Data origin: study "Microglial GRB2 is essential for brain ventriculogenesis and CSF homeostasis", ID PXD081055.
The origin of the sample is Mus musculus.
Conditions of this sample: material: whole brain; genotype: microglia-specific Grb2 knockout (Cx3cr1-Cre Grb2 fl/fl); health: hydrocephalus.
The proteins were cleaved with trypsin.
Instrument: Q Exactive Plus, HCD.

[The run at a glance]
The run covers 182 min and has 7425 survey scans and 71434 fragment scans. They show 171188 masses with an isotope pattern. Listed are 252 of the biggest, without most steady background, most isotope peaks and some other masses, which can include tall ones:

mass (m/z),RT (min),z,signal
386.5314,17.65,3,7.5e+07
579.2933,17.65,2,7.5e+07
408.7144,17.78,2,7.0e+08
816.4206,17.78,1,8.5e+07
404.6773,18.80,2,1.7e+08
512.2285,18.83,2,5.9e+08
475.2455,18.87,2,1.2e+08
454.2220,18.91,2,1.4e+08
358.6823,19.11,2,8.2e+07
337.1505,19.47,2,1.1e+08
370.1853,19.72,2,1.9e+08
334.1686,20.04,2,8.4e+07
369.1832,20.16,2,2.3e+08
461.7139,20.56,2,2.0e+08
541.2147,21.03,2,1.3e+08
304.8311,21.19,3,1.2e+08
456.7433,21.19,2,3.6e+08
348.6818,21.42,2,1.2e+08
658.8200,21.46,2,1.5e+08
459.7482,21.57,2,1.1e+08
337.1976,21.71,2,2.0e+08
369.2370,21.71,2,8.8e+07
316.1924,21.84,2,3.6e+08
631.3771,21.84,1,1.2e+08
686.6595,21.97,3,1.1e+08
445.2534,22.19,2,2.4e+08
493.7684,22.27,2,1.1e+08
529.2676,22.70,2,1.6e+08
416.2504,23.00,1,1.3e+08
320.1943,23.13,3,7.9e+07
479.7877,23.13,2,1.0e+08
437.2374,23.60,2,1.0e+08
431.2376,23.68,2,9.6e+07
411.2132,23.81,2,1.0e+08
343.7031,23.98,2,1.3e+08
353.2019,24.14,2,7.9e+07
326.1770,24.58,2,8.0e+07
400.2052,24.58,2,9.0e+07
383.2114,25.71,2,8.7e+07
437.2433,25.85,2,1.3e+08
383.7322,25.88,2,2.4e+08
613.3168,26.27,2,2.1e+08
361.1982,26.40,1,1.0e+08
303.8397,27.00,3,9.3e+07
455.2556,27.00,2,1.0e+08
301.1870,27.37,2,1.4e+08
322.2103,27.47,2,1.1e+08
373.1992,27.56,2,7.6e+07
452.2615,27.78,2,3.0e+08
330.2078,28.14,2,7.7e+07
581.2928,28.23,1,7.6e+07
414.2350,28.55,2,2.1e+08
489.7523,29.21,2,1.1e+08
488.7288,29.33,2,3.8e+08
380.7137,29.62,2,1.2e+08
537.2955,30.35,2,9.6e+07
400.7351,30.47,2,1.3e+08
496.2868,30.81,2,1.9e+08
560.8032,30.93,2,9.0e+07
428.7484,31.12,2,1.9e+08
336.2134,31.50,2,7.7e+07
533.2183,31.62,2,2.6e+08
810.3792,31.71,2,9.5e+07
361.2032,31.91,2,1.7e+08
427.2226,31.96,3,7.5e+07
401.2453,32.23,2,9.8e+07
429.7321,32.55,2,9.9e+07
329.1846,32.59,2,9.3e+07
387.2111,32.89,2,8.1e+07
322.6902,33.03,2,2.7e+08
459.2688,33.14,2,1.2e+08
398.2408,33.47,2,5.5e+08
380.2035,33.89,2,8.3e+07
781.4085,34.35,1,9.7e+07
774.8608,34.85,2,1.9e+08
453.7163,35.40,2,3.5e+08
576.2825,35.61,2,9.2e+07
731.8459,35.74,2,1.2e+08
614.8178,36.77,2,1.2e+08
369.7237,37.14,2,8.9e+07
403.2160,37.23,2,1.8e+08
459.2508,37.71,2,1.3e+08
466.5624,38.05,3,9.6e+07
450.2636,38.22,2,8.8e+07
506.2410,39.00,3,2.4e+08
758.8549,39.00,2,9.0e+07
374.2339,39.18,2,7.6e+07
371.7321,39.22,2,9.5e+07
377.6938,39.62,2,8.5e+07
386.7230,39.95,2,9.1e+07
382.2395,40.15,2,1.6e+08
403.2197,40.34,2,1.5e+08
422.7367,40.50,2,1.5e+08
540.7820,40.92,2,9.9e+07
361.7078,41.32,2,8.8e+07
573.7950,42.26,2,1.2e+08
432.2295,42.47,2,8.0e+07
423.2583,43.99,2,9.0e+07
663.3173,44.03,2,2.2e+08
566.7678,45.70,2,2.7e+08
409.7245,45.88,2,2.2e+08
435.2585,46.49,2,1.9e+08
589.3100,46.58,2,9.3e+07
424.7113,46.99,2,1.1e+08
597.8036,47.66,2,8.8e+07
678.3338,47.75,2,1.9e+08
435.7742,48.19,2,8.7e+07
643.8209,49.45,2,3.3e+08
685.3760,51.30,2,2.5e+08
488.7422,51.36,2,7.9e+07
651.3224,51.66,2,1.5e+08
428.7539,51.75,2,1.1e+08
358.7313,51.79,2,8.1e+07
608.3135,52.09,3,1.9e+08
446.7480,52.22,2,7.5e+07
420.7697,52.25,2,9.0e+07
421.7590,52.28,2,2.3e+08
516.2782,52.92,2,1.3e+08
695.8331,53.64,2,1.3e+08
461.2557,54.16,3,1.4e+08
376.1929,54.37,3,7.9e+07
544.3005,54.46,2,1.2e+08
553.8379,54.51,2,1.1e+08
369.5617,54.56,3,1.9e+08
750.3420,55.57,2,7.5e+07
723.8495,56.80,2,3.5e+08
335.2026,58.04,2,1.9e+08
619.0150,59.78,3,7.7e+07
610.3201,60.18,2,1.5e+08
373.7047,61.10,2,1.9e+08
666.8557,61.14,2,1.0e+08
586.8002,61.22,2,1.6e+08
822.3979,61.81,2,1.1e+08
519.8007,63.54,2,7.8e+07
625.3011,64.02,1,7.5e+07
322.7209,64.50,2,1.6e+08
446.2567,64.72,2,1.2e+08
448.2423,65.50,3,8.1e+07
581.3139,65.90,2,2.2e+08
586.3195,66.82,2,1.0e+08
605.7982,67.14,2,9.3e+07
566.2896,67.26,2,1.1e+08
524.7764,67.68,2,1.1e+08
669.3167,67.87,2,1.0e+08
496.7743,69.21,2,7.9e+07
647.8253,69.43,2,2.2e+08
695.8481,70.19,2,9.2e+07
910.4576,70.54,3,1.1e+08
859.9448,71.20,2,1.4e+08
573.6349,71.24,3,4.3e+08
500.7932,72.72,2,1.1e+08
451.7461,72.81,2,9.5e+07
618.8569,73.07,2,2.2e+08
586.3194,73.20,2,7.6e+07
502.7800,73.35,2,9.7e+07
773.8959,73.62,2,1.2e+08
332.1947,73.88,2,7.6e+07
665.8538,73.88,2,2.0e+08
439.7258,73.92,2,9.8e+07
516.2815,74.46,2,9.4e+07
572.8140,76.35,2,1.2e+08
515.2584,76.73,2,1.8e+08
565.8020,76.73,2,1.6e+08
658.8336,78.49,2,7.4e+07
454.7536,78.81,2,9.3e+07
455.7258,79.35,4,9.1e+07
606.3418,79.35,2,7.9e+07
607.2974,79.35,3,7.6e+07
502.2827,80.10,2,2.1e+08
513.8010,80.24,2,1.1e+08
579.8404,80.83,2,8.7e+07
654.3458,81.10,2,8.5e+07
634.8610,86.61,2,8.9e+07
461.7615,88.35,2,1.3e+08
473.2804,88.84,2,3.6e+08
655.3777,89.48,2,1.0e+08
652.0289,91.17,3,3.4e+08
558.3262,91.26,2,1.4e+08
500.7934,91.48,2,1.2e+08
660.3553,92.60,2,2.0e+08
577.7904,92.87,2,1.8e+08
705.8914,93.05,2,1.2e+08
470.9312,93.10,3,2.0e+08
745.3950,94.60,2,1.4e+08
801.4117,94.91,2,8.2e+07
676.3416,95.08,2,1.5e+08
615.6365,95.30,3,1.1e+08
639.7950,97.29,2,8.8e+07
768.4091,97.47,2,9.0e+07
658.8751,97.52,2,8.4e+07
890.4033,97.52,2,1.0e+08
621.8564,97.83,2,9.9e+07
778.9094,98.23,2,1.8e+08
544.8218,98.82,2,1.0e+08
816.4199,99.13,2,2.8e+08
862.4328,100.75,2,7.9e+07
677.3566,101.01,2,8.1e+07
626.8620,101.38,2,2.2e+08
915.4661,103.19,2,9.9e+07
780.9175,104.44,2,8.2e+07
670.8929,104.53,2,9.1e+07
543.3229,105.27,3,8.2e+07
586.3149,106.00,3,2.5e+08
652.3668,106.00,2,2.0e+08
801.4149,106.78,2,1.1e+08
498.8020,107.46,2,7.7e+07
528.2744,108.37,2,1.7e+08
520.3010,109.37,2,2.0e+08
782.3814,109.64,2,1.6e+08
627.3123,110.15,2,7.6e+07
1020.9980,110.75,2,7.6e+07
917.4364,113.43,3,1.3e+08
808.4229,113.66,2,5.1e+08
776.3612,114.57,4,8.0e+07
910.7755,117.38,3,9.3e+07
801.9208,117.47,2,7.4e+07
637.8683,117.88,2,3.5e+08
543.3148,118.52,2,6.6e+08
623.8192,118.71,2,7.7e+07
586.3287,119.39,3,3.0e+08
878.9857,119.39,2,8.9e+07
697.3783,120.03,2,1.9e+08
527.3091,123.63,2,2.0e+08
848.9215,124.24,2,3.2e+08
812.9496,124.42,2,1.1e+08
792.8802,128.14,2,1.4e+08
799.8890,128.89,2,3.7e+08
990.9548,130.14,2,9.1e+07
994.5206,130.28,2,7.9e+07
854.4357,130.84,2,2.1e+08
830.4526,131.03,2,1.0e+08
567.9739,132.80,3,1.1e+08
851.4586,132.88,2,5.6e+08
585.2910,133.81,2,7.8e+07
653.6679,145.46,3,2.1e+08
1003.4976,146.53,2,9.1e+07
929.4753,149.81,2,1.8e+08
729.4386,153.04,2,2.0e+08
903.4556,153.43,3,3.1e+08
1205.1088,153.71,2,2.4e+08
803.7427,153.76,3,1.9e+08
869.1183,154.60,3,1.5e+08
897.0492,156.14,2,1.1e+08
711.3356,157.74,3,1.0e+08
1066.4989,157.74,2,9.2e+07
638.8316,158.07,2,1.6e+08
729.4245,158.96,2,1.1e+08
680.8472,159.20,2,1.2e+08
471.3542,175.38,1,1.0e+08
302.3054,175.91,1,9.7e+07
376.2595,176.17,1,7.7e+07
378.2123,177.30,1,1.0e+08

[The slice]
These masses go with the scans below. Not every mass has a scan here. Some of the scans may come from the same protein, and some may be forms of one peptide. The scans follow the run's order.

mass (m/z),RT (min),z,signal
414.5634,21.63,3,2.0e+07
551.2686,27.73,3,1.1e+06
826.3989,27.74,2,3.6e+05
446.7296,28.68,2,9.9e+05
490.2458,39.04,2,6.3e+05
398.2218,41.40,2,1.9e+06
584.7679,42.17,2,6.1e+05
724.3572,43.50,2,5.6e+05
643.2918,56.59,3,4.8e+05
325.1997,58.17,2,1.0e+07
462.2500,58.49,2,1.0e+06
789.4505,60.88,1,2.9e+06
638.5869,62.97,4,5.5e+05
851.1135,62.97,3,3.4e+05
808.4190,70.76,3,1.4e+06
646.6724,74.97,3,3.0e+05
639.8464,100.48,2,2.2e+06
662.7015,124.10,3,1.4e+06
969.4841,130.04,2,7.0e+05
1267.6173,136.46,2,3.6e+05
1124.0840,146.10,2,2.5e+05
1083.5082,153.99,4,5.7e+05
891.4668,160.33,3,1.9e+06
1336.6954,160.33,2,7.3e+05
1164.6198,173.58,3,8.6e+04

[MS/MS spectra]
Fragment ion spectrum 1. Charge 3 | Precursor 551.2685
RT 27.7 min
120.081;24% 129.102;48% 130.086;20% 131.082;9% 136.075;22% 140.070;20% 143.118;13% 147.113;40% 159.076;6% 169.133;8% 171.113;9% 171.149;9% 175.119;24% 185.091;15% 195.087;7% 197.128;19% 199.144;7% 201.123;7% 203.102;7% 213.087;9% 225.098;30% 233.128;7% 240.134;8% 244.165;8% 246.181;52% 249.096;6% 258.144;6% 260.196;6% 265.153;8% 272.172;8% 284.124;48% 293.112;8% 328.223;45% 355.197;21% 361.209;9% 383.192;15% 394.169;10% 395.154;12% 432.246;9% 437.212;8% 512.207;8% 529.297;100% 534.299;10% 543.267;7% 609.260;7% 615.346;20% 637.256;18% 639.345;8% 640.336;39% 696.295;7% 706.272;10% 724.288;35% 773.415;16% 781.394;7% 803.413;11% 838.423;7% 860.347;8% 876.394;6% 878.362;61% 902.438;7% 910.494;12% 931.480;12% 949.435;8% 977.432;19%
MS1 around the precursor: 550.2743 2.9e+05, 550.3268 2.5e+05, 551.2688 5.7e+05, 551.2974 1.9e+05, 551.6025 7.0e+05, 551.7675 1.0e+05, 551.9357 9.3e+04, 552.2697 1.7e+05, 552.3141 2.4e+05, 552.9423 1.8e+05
Proposed sequence: ETGTEHSPGVQPADVK (90%)
Source protein: Mth938 domain-containing protein (Aamdc, Q8R0P4)
Ions assigned:
147.113  y1
246.181  y2
361.209  y3
432.246  y4
529.297  y5
265.153  y5++
910.494  y9
129.102  y1-H2O
130.086  y1-NH3
639.345  y6-H2O
640.336  y6-NH3
213.087  b2-H2O
637.256  b6-H2O
724.288  b7-H2O
878.362  b9-H2O
977.432  b10-H2O
203.102  a2
131.082  internal TG-CO
159.076  internal TG
185.091  internal SP
225.098  internal HS
284.124  internal PAD
383.192  internal PADV

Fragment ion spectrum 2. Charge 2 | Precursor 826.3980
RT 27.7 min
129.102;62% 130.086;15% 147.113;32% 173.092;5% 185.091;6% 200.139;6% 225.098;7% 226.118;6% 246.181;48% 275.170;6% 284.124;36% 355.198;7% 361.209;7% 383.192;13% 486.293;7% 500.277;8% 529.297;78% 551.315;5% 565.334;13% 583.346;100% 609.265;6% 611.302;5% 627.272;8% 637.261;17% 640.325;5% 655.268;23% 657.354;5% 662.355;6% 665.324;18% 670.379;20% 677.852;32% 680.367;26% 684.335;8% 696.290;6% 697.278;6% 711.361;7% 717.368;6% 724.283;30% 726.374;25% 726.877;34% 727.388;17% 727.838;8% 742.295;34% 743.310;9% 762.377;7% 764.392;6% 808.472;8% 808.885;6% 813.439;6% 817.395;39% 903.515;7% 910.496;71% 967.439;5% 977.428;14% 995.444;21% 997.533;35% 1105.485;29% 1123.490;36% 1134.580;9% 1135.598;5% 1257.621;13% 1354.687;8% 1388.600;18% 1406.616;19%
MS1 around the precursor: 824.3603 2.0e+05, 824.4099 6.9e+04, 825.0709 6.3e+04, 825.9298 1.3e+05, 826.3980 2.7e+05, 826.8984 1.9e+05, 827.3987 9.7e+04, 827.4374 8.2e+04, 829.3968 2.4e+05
Same neutral mass as scan 1, in a different charge state and at about the same time. Shared peaks include that scan's y1, y2, y3, y5 and y9.
Proposed sequence: ETGTEHSPGVQPADVK (99%)
Source protein: Mth938 domain-containing protein (Aamdc, Q8R0P4)
Ions assigned:
147.113  y1
246.181  y2
361.209  y3
529.297  y5
657.354  y6
813.439  y8
910.496  y9
997.533  y10
1134.580  y11
711.361  y14++
655.268  b6
742.295  b7
995.444  b10
1123.490  b11
1406.616  b14
129.102  y1-H2O
130.086  y1-NH3
640.325  y6-NH3
637.261  b6-H2O
724.283  b7-H2O
977.428  b10-H2O
1105.485  b11-H2O
1388.600  b14-H2O
627.272  a6
817.395  parent-H2O++
185.091  internal SP
225.098  internal HS
226.118  internal QP
284.124  internal PAD
383.192  internal PADV

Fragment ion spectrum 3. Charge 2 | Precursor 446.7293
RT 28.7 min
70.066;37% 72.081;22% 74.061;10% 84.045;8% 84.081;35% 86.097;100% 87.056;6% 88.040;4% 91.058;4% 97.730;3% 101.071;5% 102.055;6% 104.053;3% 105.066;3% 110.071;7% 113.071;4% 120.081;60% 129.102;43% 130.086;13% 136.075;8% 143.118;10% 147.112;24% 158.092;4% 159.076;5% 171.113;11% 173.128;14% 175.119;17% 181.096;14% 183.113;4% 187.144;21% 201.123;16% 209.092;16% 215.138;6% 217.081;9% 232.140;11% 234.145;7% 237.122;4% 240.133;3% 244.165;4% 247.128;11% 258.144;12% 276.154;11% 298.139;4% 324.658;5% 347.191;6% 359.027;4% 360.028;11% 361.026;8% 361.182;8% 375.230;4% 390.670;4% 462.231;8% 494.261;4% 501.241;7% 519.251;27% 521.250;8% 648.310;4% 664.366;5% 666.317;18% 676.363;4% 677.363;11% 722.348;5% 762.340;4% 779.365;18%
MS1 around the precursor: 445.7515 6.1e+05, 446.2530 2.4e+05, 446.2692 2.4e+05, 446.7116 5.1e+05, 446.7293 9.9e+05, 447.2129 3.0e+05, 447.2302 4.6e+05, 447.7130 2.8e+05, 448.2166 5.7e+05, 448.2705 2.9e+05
Proposed sequence: LGNNFAEK (99%)
Source protein: Neuronal vesicle trafficking-associated protein 1 (Nsg1, Q62092)
Ions assigned:
147.112  y1
276.154  y2
347.191  y3
494.261  y4
722.348  y6
779.365  y7
171.113  b2
129.102  y1-H2O
130.086  y1-NH3
258.144  y2-H2O
762.340  y7-NH3
143.118  a2
84.045  Imm-E-H2O
84.081  Imm-K-NH3
86.097  Imm-L/I
87.056  Imm-N
102.055  Imm-E
120.081  Imm-F

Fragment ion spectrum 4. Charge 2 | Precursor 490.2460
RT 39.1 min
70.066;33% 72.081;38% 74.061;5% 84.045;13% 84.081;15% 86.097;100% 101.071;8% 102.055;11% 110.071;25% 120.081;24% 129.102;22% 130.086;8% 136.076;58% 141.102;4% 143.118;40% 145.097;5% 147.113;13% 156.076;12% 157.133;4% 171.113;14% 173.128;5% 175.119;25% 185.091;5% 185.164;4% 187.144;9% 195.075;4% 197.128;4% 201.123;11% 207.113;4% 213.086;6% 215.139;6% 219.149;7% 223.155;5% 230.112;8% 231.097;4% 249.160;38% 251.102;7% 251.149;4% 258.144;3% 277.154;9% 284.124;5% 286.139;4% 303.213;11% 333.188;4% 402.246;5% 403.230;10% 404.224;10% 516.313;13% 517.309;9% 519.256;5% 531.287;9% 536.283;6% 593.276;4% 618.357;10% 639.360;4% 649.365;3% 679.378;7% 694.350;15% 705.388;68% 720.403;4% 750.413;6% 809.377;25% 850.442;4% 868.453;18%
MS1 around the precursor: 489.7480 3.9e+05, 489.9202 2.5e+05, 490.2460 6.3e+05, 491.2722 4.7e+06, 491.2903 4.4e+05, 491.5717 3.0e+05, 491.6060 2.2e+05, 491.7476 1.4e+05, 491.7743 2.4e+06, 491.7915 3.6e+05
Proposed sequence: AVDYELNR (99%)
Source protein: Cadherin-4 (Cdh4, P39038)
Ions assigned:
175.119  y1
402.246  y3
531.287  y4
694.350  y5
809.377  y6
171.113  b2
286.139  b3
143.118  a2
258.144  a3
72.081  Imm-V
84.045  Imm-E-H2O
86.097  Imm-L/I
102.055  Imm-E
136.076  Imm-Y

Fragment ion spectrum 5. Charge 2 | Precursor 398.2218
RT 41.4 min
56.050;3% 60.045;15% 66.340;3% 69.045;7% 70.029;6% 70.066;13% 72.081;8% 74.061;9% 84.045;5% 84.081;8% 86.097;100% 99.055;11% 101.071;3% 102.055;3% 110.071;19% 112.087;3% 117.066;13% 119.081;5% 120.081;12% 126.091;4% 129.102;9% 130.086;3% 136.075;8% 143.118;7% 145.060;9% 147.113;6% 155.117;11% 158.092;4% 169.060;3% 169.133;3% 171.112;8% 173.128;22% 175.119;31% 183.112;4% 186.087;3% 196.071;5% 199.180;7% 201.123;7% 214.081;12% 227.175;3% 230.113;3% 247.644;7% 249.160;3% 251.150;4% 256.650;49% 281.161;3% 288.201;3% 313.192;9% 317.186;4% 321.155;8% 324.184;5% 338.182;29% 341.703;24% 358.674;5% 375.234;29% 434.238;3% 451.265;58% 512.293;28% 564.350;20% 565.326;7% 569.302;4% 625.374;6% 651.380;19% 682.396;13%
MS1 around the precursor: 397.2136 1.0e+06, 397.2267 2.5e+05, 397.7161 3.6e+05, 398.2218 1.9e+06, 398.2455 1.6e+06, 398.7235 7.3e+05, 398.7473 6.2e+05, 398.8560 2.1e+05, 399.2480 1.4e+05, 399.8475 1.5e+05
Proposed sequence: GSSLLYR (99%)
Source protein: Receptor expression-enhancing protein 1 (Reep1, Q8BGH4) (or a close relative)
Ions assigned:
175.119  y1
338.182  y2
451.265  y3
564.350  y4
651.380  y5
145.060  b2
158.092  y1-NH3
321.155  y2-NH3
434.238  y3-NH3
317.186  y5-H2O++
214.081  b3-H2O
117.066  a2
173.128  internal SL-CO
183.112  internal SL-H2O
199.180  internal LL-CO
201.123  internal SL
227.175  internal LL
60.045  Imm-S
86.097  Imm-L/I
112.087  Imm-R-NH3
136.075  Imm-Y

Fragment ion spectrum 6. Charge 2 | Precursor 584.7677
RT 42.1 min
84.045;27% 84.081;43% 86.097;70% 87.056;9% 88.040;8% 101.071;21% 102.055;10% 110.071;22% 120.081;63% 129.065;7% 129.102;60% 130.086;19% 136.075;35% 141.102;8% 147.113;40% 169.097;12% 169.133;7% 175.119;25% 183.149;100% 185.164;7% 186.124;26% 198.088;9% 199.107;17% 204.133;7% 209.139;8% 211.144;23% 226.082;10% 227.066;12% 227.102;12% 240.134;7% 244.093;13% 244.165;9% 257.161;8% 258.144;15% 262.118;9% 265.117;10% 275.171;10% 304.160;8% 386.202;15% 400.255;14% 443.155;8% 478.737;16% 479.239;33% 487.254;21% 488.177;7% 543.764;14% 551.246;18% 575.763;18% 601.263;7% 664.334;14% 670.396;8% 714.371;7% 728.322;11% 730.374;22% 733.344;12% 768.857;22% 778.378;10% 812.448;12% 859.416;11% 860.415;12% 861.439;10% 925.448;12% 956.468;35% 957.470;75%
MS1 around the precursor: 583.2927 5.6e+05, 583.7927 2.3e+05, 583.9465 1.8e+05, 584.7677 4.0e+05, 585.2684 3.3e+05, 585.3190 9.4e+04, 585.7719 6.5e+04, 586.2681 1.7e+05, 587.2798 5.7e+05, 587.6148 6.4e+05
Proposed sequence: QDFNLM(ox)EQK (99%)
Source protein: Beta-adducin (Add2, Q9QYB8)
Ions assigned:
147.113  y1
275.171  y2
551.246  y4
664.334  y5
778.378  y6
925.448  y7
244.093  b2
129.102  y1-H2O
130.086  y1-NH3
257.161  y2-H2O
258.144  y2-NH3
386.202  y3-H2O
487.254  y4-CH4SO
226.082  b2-H2O
227.066  b2-NH3
488.177  b4-NH3
601.263  b5-NH3
101.071  a1
575.763  parent-H2O++
84.045  Imm-E-H2O
84.081  Imm-K-NH3
86.097  Imm-L/I
87.056  Imm-N
88.040  Imm-D
102.055  Imm-E
120.081  Imm-F

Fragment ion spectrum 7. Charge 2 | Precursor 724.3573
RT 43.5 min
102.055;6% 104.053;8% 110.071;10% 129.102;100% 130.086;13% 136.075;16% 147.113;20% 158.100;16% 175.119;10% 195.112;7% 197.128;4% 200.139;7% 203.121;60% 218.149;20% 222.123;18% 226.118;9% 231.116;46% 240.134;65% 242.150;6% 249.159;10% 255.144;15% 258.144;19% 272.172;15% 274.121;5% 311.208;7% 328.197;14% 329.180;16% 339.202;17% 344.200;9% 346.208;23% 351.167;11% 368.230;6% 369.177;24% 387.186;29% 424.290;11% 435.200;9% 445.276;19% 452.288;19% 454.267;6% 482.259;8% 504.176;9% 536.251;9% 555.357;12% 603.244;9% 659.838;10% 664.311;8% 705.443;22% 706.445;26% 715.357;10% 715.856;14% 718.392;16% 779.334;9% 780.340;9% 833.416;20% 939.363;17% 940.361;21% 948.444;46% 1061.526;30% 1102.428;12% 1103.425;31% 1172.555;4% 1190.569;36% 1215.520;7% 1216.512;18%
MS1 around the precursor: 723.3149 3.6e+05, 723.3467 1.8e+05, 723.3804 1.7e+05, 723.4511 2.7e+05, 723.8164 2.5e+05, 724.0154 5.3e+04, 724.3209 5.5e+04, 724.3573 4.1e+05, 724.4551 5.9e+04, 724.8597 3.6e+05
Proposed sequence: EKEIDDC(cam)LVQAK (99%)
Source protein: Receptor expression-enhancing protein 1 (Reep1, Q8BGH4)
Ions assigned:
147.113  y1
218.149  y2
346.208  y3
445.276  y4
718.392  y6
833.416  y7
948.444  y8
1061.526  y9
1190.569  y10
659.838  y11++
258.144  b2
387.186  b3
129.102  y1-H2O
130.086  y1-NH3
200.139  y2-H2O
328.197  y3-H2O
329.180  y3-NH3
1172.555  y10-H2O
240.134  b2-H2O
369.177  b3-H2O
482.259  b4-H2O
102.055  a1
715.357  parent-H2O++
504.176  internal IDDC(cam)
715.856  parent-H2O++ M+1

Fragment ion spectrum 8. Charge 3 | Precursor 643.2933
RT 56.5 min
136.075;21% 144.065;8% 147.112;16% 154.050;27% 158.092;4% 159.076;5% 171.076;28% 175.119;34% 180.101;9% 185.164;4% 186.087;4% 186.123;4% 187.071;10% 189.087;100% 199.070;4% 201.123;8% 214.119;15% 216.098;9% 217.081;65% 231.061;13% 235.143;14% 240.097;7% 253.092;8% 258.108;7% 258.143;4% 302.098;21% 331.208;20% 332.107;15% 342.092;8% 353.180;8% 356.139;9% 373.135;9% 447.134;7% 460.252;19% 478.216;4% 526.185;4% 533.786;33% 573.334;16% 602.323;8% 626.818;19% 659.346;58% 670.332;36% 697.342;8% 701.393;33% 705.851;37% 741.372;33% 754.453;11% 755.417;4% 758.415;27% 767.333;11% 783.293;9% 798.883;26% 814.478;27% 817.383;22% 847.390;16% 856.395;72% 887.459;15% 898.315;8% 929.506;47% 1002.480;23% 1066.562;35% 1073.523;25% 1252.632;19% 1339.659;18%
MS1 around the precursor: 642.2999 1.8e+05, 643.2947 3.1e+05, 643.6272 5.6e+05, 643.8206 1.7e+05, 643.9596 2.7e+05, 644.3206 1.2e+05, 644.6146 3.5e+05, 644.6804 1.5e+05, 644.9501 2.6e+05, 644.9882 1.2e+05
Proposed sequence: SEDDAASGEHDIQIEGVR (99%)
Source protein: Synaptic vesicle 2-related protein (Svop, Q8BFT9)
Ions assigned:
175.119  y1
331.208  y3
460.252  y4
573.334  y5
701.393  y6
814.478  y7
929.506  y8
1066.562  y9
533.786  y9++
1252.632  y11
626.818  y11++
1339.659  y12
670.332  y12++
705.851  y13++
741.372  y14++
798.883  y15++
856.395  y16++
217.081  b2
332.107  b3
447.134  b4
158.092  y1-NH3
697.342  y13-NH3++
847.390  y16-H2O++
199.070  b2-H2O
189.087  a2
159.076  internal AS
187.071  internal DA
216.098  internal ASG
231.061  internal DD
253.092  internal HD
258.108  internal DAA
302.098  internal DDA
373.135  internal DDAA

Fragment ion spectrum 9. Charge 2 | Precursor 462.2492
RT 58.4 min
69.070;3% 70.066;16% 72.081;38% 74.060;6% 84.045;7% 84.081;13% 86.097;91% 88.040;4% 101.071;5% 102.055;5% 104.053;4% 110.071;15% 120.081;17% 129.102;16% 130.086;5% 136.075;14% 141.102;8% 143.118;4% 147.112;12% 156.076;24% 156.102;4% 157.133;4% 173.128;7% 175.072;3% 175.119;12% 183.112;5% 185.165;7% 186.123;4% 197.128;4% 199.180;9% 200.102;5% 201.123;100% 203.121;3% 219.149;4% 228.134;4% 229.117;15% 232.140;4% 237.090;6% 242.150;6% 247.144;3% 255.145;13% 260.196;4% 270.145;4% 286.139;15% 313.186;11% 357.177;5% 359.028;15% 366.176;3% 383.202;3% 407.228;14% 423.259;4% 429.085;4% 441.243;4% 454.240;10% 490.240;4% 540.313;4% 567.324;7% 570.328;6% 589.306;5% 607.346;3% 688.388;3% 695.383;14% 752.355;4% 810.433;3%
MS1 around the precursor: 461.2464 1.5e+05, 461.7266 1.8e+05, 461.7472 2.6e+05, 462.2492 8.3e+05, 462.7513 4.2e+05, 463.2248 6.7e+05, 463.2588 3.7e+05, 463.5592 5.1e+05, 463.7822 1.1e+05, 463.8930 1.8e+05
Proposed sequence: DIGAIAQVH (99%)
Source protein: Dihydropyrimidinase-related protein 2 (Dpysl2, O08553)
Ions assigned:
156.076  y1
255.145  y2
383.202  y3
454.240  y4
567.324  y5
695.383  y7
229.117  b2
286.139  b3
357.177  b4
366.176  y3-NH3
88.040  a1
201.123  a2
200.102  internal AQ
228.134  internal QV
242.150  internal IGA
313.186  internal IAQ
72.081  Imm-V
84.045  Imm-Q-NH3
86.097  Imm-L/I
101.071  Imm-Q
110.071  Imm-H

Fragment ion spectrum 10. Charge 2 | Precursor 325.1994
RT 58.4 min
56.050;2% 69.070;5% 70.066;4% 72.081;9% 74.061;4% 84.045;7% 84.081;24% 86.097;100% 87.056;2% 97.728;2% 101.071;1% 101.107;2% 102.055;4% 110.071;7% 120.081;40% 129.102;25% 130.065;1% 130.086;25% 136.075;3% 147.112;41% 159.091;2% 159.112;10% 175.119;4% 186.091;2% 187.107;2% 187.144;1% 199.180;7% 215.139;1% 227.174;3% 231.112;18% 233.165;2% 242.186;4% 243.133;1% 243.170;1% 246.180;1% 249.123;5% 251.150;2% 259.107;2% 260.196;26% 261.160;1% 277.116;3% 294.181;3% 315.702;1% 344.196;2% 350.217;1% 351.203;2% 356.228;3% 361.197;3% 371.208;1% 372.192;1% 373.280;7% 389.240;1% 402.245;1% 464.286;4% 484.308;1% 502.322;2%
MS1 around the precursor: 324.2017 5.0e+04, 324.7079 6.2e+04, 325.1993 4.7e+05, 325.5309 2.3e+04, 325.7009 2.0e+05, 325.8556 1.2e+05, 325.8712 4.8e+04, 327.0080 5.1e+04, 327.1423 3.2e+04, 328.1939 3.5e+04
Proposed sequence: no confident match

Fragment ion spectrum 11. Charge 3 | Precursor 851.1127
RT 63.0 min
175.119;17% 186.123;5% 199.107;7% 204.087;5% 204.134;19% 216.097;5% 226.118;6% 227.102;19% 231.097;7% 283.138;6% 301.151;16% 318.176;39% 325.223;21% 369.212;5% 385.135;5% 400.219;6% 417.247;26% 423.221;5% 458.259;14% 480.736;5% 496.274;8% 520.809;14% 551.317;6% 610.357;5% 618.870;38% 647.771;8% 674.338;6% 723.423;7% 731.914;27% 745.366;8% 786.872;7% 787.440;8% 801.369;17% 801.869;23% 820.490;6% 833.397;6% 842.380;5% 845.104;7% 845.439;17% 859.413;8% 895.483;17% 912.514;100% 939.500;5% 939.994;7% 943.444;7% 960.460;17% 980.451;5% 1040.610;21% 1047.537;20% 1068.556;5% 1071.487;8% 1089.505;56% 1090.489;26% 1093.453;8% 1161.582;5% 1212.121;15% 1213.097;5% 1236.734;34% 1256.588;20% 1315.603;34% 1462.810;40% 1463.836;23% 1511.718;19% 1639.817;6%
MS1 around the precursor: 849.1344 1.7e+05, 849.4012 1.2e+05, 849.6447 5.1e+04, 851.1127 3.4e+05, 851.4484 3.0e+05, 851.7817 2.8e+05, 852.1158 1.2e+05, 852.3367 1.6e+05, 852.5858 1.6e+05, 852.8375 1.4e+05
Proposed sequence: KTEVSEANTEPEPVKPEGLVVNGK (99%)
Source protein: Beta-adducin (Add2, Q9QYB8)
Ions assigned:
204.134  y2
318.176  y3
417.247  y4
912.514  y9
1040.610  y10
520.809  y10++
1236.734  y12
618.870  y12++
1462.810  y14
731.914  y14++
939.500  y18++
1047.537  y20++
1161.582  y22++
1212.121  y23++
458.259  b4
674.338  b6
745.366  b7
859.413  b8
960.460  b9
480.736  b9++
1089.505  b10
1315.603  b12
1511.718  b14
1639.817  b15
186.123  y2-H2O
301.151  y3-NH3
400.219  y4-NH3
895.483  y9-NH3
610.357  y12-NH3++
787.440  y15-H2O++
842.380  b8-NH3
943.444  b9-NH3
1071.487  b10-H2O
845.104  parent-H2O+++
845.439  parent-NH3+++
199.107  internal EP-CO
216.097  internal NT
227.102  internal EP
231.097  internal TE
325.223  internal PVK
423.221  internal PEPV
496.274  internal PEGLV
551.317  internal PEPVK
939.994  y18++ M+1

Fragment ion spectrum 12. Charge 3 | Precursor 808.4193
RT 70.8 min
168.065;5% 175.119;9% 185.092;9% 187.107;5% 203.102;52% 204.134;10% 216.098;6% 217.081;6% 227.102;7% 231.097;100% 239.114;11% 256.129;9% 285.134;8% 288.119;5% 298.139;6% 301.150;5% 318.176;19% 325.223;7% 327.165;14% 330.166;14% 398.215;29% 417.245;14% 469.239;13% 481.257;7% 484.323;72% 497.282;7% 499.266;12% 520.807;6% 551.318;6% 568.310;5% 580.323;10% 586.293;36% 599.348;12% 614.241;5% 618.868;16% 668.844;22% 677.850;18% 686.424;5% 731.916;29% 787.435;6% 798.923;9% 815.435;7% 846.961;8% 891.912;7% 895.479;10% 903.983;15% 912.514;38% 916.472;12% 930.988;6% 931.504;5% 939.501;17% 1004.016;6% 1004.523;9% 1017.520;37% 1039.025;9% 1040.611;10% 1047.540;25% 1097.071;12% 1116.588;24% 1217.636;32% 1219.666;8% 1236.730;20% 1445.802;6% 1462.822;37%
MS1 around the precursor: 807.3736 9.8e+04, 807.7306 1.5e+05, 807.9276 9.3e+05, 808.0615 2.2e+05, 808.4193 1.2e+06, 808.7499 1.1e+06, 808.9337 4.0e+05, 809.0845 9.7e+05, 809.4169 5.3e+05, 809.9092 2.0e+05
Relative to scan 11, this peptide measures about 128.08 Da lighter. The peaks in common include that scan's y10, y10++, y12, y12++, y14, y14++, y18++ and y20++.
Proposed sequence: TEVSEANTEPEPVKPEGLVVNGK (90%)
Source protein: Beta-adducin (Add2, Q9QYB8)
Ions assigned:
204.134  y2
318.176  y3
417.245  y4
686.424  y7
912.514  y9
1040.611  y10
520.807  y10++
1236.730  y12
618.868  y12++
1462.822  y14
731.916  y14++
846.961  y16++
903.983  y17++
939.501  y18++
1047.540  y20++
1097.071  y21++
231.097  b2
330.166  b3
187.107  y2-NH3
301.150  y3-NH3
895.479  y9-NH3
1445.802  y14-NH3
787.435  y15-H2O++
930.988  y18-NH3++
1039.025  y20-NH3++
203.102  a2
216.098  internal NT
217.081  internal SE
227.102  internal EP
288.119  internal SEA
325.223  internal PVK
551.318  internal PEPVK

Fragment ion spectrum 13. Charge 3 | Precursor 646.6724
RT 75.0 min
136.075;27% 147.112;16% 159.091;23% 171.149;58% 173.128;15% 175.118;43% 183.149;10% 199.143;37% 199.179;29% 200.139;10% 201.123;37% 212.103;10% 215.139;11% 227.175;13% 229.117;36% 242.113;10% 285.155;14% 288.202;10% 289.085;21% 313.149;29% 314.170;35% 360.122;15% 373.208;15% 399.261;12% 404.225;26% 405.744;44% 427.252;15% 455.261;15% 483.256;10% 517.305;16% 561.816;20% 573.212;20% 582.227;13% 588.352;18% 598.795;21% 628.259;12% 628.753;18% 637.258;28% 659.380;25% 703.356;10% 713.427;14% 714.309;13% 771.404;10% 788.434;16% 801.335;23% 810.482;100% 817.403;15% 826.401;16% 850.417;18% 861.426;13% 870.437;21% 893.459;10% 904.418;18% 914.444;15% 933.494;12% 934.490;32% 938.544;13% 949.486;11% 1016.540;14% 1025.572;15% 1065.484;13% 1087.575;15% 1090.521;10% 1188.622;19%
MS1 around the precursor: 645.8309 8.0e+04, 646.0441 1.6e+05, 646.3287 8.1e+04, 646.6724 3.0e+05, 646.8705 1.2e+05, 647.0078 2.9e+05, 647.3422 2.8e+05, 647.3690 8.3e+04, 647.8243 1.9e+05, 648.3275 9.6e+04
Proposed sequence: VVAQGTGHTADLEAALGTAR (99%)
Source protein: Alanine--tRNA ligase, mitochondrial (Aars2, Q14CH7)
Ions assigned:
175.118  y1
404.225  y4
517.305  y5
588.352  y6
659.380  y7
788.434  y8
1016.540  y10
1087.575  y11
1188.622  y12
870.437  y18++
199.143  b2
455.261  b5
771.404  y8-NH3
826.401  y17-NH3++
861.426  y18-H2O++
171.149  a2
314.170  internal LEA

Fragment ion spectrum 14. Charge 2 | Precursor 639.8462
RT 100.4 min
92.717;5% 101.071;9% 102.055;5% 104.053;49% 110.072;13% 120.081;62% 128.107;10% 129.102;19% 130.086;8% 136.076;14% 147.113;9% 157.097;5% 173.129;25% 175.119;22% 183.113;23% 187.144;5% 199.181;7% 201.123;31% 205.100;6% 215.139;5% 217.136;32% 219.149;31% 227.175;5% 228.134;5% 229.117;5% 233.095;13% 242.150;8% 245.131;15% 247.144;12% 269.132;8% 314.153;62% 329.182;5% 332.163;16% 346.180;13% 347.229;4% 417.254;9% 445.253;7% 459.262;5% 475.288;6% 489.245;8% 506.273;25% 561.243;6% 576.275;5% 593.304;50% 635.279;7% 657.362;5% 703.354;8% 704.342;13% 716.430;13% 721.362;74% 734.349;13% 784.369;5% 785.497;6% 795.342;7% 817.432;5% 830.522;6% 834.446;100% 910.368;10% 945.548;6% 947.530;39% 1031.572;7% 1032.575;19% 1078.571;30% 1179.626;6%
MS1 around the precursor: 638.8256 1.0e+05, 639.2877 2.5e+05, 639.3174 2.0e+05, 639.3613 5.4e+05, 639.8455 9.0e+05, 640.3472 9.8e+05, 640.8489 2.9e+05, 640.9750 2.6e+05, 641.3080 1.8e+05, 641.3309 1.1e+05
Proposed sequence: VTMILQSPSFR (99%)
Source protein: Beta-adducin (Add2, Q9QYB8)
Ions assigned:
175.119  y1
506.273  y4
593.304  y5
721.362  y6
834.446  y7
947.530  y8
1078.571  y9
1179.626  y10
201.123  b2
332.163  b3
445.253  b4
489.245  y4-NH3
576.275  y5-NH3
703.354  y6-H2O
704.342  y6-NH3
183.113  b2-H2O
314.153  b3-H2O
173.129  a2
417.254  a4
199.181  internal IL-CO
205.100  internal TM-CO
217.136  internal MI-CO
227.175  internal IL
233.095  internal TM
242.150  internal LQ
245.131  internal MI
329.182  internal LQS
346.180  internal TMI
459.262  internal TMIL
101.071  Imm-Q
104.053  Imm-M
120.081  Imm-F

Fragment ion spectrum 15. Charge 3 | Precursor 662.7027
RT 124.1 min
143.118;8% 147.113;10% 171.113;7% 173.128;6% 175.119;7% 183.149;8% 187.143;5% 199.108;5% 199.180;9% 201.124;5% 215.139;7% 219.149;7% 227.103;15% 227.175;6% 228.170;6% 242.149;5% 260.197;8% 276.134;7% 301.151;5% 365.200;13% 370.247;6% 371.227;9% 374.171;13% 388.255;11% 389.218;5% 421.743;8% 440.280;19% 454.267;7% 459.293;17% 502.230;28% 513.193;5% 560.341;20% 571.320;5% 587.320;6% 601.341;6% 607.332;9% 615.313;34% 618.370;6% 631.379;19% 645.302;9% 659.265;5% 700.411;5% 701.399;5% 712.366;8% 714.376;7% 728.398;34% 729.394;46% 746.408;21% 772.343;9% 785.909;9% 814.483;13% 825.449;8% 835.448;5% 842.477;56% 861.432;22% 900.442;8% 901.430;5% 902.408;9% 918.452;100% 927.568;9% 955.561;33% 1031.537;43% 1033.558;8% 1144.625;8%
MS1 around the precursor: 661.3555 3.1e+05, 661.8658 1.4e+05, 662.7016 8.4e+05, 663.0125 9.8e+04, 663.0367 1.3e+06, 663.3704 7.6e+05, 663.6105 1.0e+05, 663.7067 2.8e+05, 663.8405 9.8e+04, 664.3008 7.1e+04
Proposed sequence: KVPEFQLLIGDDATAQLK (99%)
Source protein: Mannose-6-phosphate isomerase (Mpi, Q924M7)
Ions assigned:
147.113  y1
260.197  y2
388.255  y3
459.293  y4
560.341  y5
631.379  y6
746.408  y7
861.432  y8
918.452  y9
1031.537  y10
1144.625  y11
228.170  b2
454.267  b4
729.394  b6
365.200  b6++
842.477  b7
421.743  b7++
955.561  b8
370.247  y3-H2O
371.227  y3-NH3
728.398  y7-H2O
900.442  y9-H2O
901.430  y9-NH3
712.366  b6-NH3
825.449  b7-NH3
701.399  a6
814.483  a7
927.568  a8
143.118  internal IG-CO
171.113  internal IG
199.108  internal PE-CO
199.180  internal LL-CO
227.103  internal PE
227.175  internal LL
242.149  internal QL
276.134  internal FQ
301.151  internal TAQ
374.171  internal PEF
389.218  internal FQL
502.230  internal PEFQ
615.313  internal PEFQL

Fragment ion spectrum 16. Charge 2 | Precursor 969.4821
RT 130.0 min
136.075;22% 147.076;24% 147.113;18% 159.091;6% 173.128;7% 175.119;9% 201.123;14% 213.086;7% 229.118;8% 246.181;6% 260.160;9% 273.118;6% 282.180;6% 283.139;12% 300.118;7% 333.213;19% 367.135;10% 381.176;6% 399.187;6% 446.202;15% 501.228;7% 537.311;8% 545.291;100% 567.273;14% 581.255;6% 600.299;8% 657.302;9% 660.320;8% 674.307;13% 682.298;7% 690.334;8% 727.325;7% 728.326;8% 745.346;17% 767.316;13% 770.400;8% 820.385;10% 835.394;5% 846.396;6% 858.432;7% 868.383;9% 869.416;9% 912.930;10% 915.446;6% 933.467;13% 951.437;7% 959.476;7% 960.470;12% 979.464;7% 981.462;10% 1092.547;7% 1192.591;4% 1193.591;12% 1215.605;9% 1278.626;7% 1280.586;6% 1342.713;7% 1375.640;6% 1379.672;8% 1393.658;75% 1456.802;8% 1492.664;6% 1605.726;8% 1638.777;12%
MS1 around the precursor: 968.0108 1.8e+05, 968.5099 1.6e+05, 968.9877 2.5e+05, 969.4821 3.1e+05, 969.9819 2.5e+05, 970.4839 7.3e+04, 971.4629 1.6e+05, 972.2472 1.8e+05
Proposed sequence: ISVGSDADLVIWDPDSVK with a sodium ion in place of a proton (+21.982 Da); the site is not settled (90%)
Source protein: Dihydropyrimidinase-related protein 2 (Dpysl2, O08553)
Ions assigned:
147.113  y1
246.181  y2
333.213  y3
545.291  y5
660.320  y6
846.396  y7
959.476  y8
1379.672  y12
690.334  y12++
1638.777  y15
869.416  y16++
912.930  y17++
201.123  b2
767.316  b8
979.464  b10
1092.547  b11
1278.626  b12
1393.658  b13
1605.726  b15
282.180  b3-H2O
1375.640  b13-H2O
173.128  a2
960.470  parent-H2O++
213.086  internal DP
300.118  internal PDS
399.187  internal PDSV
159.091  Imm-W

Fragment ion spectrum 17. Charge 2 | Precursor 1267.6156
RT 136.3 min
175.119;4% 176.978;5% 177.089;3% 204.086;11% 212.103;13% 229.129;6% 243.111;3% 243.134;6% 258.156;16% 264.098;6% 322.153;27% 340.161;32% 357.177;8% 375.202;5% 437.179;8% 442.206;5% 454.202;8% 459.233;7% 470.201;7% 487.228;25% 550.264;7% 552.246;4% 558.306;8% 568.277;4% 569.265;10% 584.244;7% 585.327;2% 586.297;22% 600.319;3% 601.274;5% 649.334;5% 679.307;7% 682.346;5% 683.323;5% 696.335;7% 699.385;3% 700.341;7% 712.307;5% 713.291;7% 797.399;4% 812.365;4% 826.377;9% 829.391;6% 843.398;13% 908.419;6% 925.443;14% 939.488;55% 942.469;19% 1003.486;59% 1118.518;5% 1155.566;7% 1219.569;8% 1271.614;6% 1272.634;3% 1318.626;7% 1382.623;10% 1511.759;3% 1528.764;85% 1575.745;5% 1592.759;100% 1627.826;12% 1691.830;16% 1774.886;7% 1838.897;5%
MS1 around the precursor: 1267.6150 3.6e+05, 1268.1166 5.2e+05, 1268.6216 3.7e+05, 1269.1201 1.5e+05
Proposed sequence: IENPNQFVPLYTDPQEVLDM(ox)R (99%)
Source protein: Beta-adducin (Add2, Q9QYB8)
Ions assigned:
175.119  y1
322.153  y2
437.179  y3
550.264  y4
649.334  y5
1003.486  y8
1118.518  y9
1219.569  y10
1382.623  y11
1592.759  y13
1691.830  y14
1838.897  y15
243.134  b2
357.177  b3
568.277  b5
696.335  b6
843.398  b7
942.469  b8
258.156  y2-CH4SO
939.488  y8-CH4SO
1155.566  y10-CH4SO
601.274  y10-H2O++
1318.626  y11-CH4SO
1528.764  y13-CH4SO
1575.745  y13-NH3
1627.826  y14-CH4SO
679.307  b6-NH3
826.377  b7-NH3
925.443  b8-NH3
212.103  internal NP
243.111  internal NQ
340.161  internal PNQ
375.202  internal QFV
454.202  internal NPNQ
487.228  internal PNQF
586.297  internal PNQFV

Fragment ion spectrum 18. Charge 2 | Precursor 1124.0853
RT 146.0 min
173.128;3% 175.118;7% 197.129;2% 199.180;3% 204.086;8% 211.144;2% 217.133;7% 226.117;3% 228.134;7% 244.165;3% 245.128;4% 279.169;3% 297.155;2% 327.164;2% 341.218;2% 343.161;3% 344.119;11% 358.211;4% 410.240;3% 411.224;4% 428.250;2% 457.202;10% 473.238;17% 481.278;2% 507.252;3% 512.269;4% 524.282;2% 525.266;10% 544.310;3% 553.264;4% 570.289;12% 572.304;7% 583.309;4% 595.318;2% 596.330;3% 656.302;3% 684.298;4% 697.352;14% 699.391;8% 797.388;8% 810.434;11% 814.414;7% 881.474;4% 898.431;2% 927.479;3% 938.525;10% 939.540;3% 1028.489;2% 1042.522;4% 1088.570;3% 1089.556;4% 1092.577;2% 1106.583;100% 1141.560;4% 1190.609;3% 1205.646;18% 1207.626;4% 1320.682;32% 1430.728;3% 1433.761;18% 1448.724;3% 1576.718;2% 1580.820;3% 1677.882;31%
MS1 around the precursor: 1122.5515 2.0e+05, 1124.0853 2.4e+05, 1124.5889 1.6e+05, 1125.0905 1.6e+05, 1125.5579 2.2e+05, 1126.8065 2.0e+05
Proposed sequence: ILDGGNPFLDVPQALNATTYK (99%)
Source protein: PH and SEC7 domain-containing protein 2 (Psd2, Q6P1I6)
Ions assigned:
411.224  y3
512.269  y4
583.309  y5
697.352  y6
810.434  y7
881.474  y8
1106.583  y10
1205.646  y11
1320.682  y12
1433.761  y13
1580.820  y14
1677.882  y15
570.289  b6
814.414  b8
1042.522  b10
1088.570  y10-H2O
1089.556  y10-NH3
553.264  b6-NH3
797.388  b8-NH3
199.180  a2
197.129  internal VP
217.133  internal PF-CO
226.117  internal PQ
228.134  internal LN
245.128  internal PF
297.155  internal PQA
343.161  internal LDGG
344.119  internal DGGN
358.211  internal PFL
410.240  internal PQAL
473.238  internal PFLD
524.282  internal PQALN
572.304  internal PFLDV
595.318  internal PQALNA

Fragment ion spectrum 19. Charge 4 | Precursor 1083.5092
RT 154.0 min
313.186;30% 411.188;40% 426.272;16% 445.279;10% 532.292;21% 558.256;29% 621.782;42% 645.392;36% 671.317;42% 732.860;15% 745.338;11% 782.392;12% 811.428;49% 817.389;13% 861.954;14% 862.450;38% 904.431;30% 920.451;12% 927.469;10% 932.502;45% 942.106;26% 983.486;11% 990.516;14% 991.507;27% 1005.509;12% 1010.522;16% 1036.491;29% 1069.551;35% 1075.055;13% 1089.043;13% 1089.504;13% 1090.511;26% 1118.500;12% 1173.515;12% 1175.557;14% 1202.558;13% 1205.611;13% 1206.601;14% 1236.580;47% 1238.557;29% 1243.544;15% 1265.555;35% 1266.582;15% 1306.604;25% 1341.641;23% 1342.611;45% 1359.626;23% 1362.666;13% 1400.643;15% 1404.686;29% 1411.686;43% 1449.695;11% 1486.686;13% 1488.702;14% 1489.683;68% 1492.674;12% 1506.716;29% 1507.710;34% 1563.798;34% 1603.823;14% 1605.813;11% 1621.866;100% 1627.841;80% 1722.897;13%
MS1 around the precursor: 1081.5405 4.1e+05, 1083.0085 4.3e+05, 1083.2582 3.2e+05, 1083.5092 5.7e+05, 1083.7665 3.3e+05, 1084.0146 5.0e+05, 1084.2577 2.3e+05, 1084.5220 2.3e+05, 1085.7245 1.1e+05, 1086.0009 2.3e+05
Proposed sequence: QIADFMASTSHAVFPASSM(ox)NFSMMTPINDLHTADSLNLAK isolated at M+3 (50%) or QIADFMASTSHAVFPASSM(ox)N(deam)FSMMTPINDLHTADSLNLAK isolated at M+2 (15%) or QIADFMASTSHAVFPASSMNFSM(ox)MTPINDLHTADSLNLAK isolated at M+3 (15%) or QIADFMASTSHAVFPASSMNFSMM(ox)TPINDLHTADSLNLAK isolated at M+3 (5%)
Source protein: Beta-adducin (Add2, Q9QYB8)
Ions assigned under the best match:
445.279  y4
645.392  y6
932.502  y9
1069.551  y10
1621.866  y15
811.428  y15++
1722.897  y16
861.954  y16++
927.469  y17++
1036.491  y19++
1411.686  y26++
1400.643  y39+++
313.186  b3
1359.626  b13
1506.716  b14
1603.823  y15-H2O
411.188  b4-NH3
558.256  b5-NH3
1243.544  b12-NH3
621.782  b12-H2O++
1341.641  b13-H2O
1342.611  b13-NH3
671.317  b13-H2O++
1488.702  b14-H2O
1489.683  b14-NH3
745.338  b14-NH3++
862.450  y16++ M+1
1507.710  b14 M+1

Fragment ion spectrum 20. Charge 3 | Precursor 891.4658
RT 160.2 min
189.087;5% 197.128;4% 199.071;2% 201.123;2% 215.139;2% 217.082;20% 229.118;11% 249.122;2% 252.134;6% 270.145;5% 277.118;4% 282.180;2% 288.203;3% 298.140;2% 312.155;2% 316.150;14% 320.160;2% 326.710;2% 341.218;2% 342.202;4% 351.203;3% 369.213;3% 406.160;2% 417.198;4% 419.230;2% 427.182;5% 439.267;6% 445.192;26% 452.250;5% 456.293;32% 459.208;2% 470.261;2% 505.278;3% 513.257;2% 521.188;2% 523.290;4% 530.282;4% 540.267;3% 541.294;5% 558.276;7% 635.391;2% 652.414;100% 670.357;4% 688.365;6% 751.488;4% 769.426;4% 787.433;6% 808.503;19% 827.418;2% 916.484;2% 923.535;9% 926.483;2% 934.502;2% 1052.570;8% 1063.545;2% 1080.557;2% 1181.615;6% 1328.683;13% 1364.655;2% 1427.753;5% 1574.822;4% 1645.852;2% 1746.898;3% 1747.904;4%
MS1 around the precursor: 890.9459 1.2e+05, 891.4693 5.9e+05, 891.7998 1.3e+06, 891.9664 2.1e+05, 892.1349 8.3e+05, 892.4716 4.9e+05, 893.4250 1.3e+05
Proposed sequence: SEVEIPATVTAFVFEEDGVPVPALR (99%)
Source protein: Beta-adducin (Add2, Q9QYB8)
Ions assigned:
288.203  y2
456.293  y4
652.414  y6
326.710  y6++
751.488  y7
808.503  y8
923.535  y9
1052.570  y10
1181.615  y11
1328.683  y12
1427.753  y13
1574.822  y14
1645.852  y15
1746.898  y16
217.082  b2
316.150  b3
445.192  b4
558.276  b5
827.418  b8
926.483  b9
439.267  y4-NH3
635.391  y6-NH3
199.071  b2-H2O
298.140  b3-H2O
427.182  b4-H2O
540.267  b5-H2O
1080.557  b11-H2O
189.087  a2
417.198  a4
530.282  a5
197.128  internal VP
201.123  internal TV
229.118  internal EV
249.122  internal FE-CO
252.134  internal PAT-H2O
270.145  internal PAT
277.118  internal FE
282.180  internal IPA
320.160  internal TAF
342.202  internal VEI
369.213  internal PATV
406.160  internal FEE
419.230  internal VTAF
470.261  internal PATVT
521.188  internal FEED
541.294  internal PATVTA
1747.904  y16 M+1

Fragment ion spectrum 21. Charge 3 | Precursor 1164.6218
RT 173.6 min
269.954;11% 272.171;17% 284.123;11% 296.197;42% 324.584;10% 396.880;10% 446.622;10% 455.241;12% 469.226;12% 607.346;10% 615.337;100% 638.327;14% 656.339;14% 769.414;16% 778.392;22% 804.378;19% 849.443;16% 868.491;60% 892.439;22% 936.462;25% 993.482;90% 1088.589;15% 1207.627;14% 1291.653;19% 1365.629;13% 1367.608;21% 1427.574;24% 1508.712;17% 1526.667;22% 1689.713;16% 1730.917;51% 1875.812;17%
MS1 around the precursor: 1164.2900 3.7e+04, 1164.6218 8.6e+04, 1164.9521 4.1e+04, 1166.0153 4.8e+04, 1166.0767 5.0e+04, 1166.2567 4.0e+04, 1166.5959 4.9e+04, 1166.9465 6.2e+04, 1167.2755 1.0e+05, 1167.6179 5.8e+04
Proposed sequence: YSTEVLQAPPGFLGSLVPVVVETLGSAYPELEK isolated at M+2 (90%)
Source protein: Alanine--tRNA ligase, mitochondrial (Aars2, Q14CH7)
Ions assigned:
615.337  y5
778.392  y6
849.443  y7
936.462  y8
993.482  y9
1207.627  y11
1730.917  y16
892.439  b8
804.378  b7-NH3
296.197  internal VPV
469.226  internal PELE

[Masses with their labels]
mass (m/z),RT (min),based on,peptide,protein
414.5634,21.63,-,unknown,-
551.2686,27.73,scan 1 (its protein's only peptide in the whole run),ETGTEHSPGVQPADVK,Aamdc (rests on one peptide)
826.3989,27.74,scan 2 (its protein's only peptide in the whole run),ETGTEHSPGVQPADVK,Aamdc (rests on one peptide)
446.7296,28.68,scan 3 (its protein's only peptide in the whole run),LGNNFAEK,Nsg1 (rests on one peptide)
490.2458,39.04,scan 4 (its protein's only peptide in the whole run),AVDYELNR,Cdh4 (rests on one peptide)
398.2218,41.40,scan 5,GSSLLYR,Reep1 (or a close relative)
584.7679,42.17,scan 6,QDFNLM(ox)EQK,Add2
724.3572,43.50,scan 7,EKEIDDC(cam)LVQAK,Reep1
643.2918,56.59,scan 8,SEDDAASGEHDIQIEGVR,Svop
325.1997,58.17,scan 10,unknown,-
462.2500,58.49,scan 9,DIGAIAQVH,Dpysl2
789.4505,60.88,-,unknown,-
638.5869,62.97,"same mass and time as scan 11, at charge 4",KTEVSEANTEPEPVKPEGLVVNGK,Add2
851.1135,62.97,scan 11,KTEVSEANTEPEPVKPEGLVVNGK,Add2
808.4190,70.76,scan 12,TEVSEANTEPEPVKPEGLVVNGK,Add2
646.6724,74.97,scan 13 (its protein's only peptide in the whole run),VVAQGTGHTADLEAALGTAR,Aars2 (rests on one peptide)
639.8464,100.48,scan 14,VTMILQSPSFR,Add2
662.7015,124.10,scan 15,KVPEFQLLIGDDATAQLK,Mpi
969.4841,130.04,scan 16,ISVGSDADLVIWDPDSVK with a sodium ion in place of a proton (+21.982 Da); the site is not settled,Dpysl2
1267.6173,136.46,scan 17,IENPNQFVPLYTDPQEVLDM(ox)R,Add2
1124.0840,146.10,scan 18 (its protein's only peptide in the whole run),ILDGGNPFLDVPQALNATTYK,Psd2 (rests on one peptide)
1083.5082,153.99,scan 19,QIADFMASTSHAVFPASSM(ox)NFSMMTPINDLHTADSLNLAK isolated at M+3 (modification uncertain),Add2
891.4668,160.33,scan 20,SEVEIPATVTAFVFEEDGVPVPALR,Add2
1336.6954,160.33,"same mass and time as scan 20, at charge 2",SEVEIPATVTAFVFEEDGVPVPALR,Add2
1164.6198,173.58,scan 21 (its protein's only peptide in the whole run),YSTEVLQAPPGFLGSLVPVVVETLGSAYPELEK isolated at M+2,Aars2 (rests on one peptide)

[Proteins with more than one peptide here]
- Scans 5 and 7: 2 peptides of Receptor expression-enhancing protein 1 (Reep1, Q8BGH4). These scans cover residues 83-89 and 100-111 of its 201 residues. 1 of the peptides could also come from a close relative.
- Scans 6, 11, 12, 14, 17, 19 and 20: 7 peptides of Beta-adducin (Add2, Q9QYB8). These scans cover residues 43-51, 54-64, 89-128, 396-420, 479-499 and 628-651 of its 725 residues.
- Scans 9 and 16: 2 peptides of Dihydropyrimidinase-related protein 2 (Dpysl2, O08553). These scans cover residues 190-198 and 401-418 of its 572 residues.
- Scans 13 and 21: 2 peptides of Alanine--tRNA ligase, mitochondrial (Aars2, Q14CH7). These scans cover residues 355-387 and 954-973 of its 980 residues.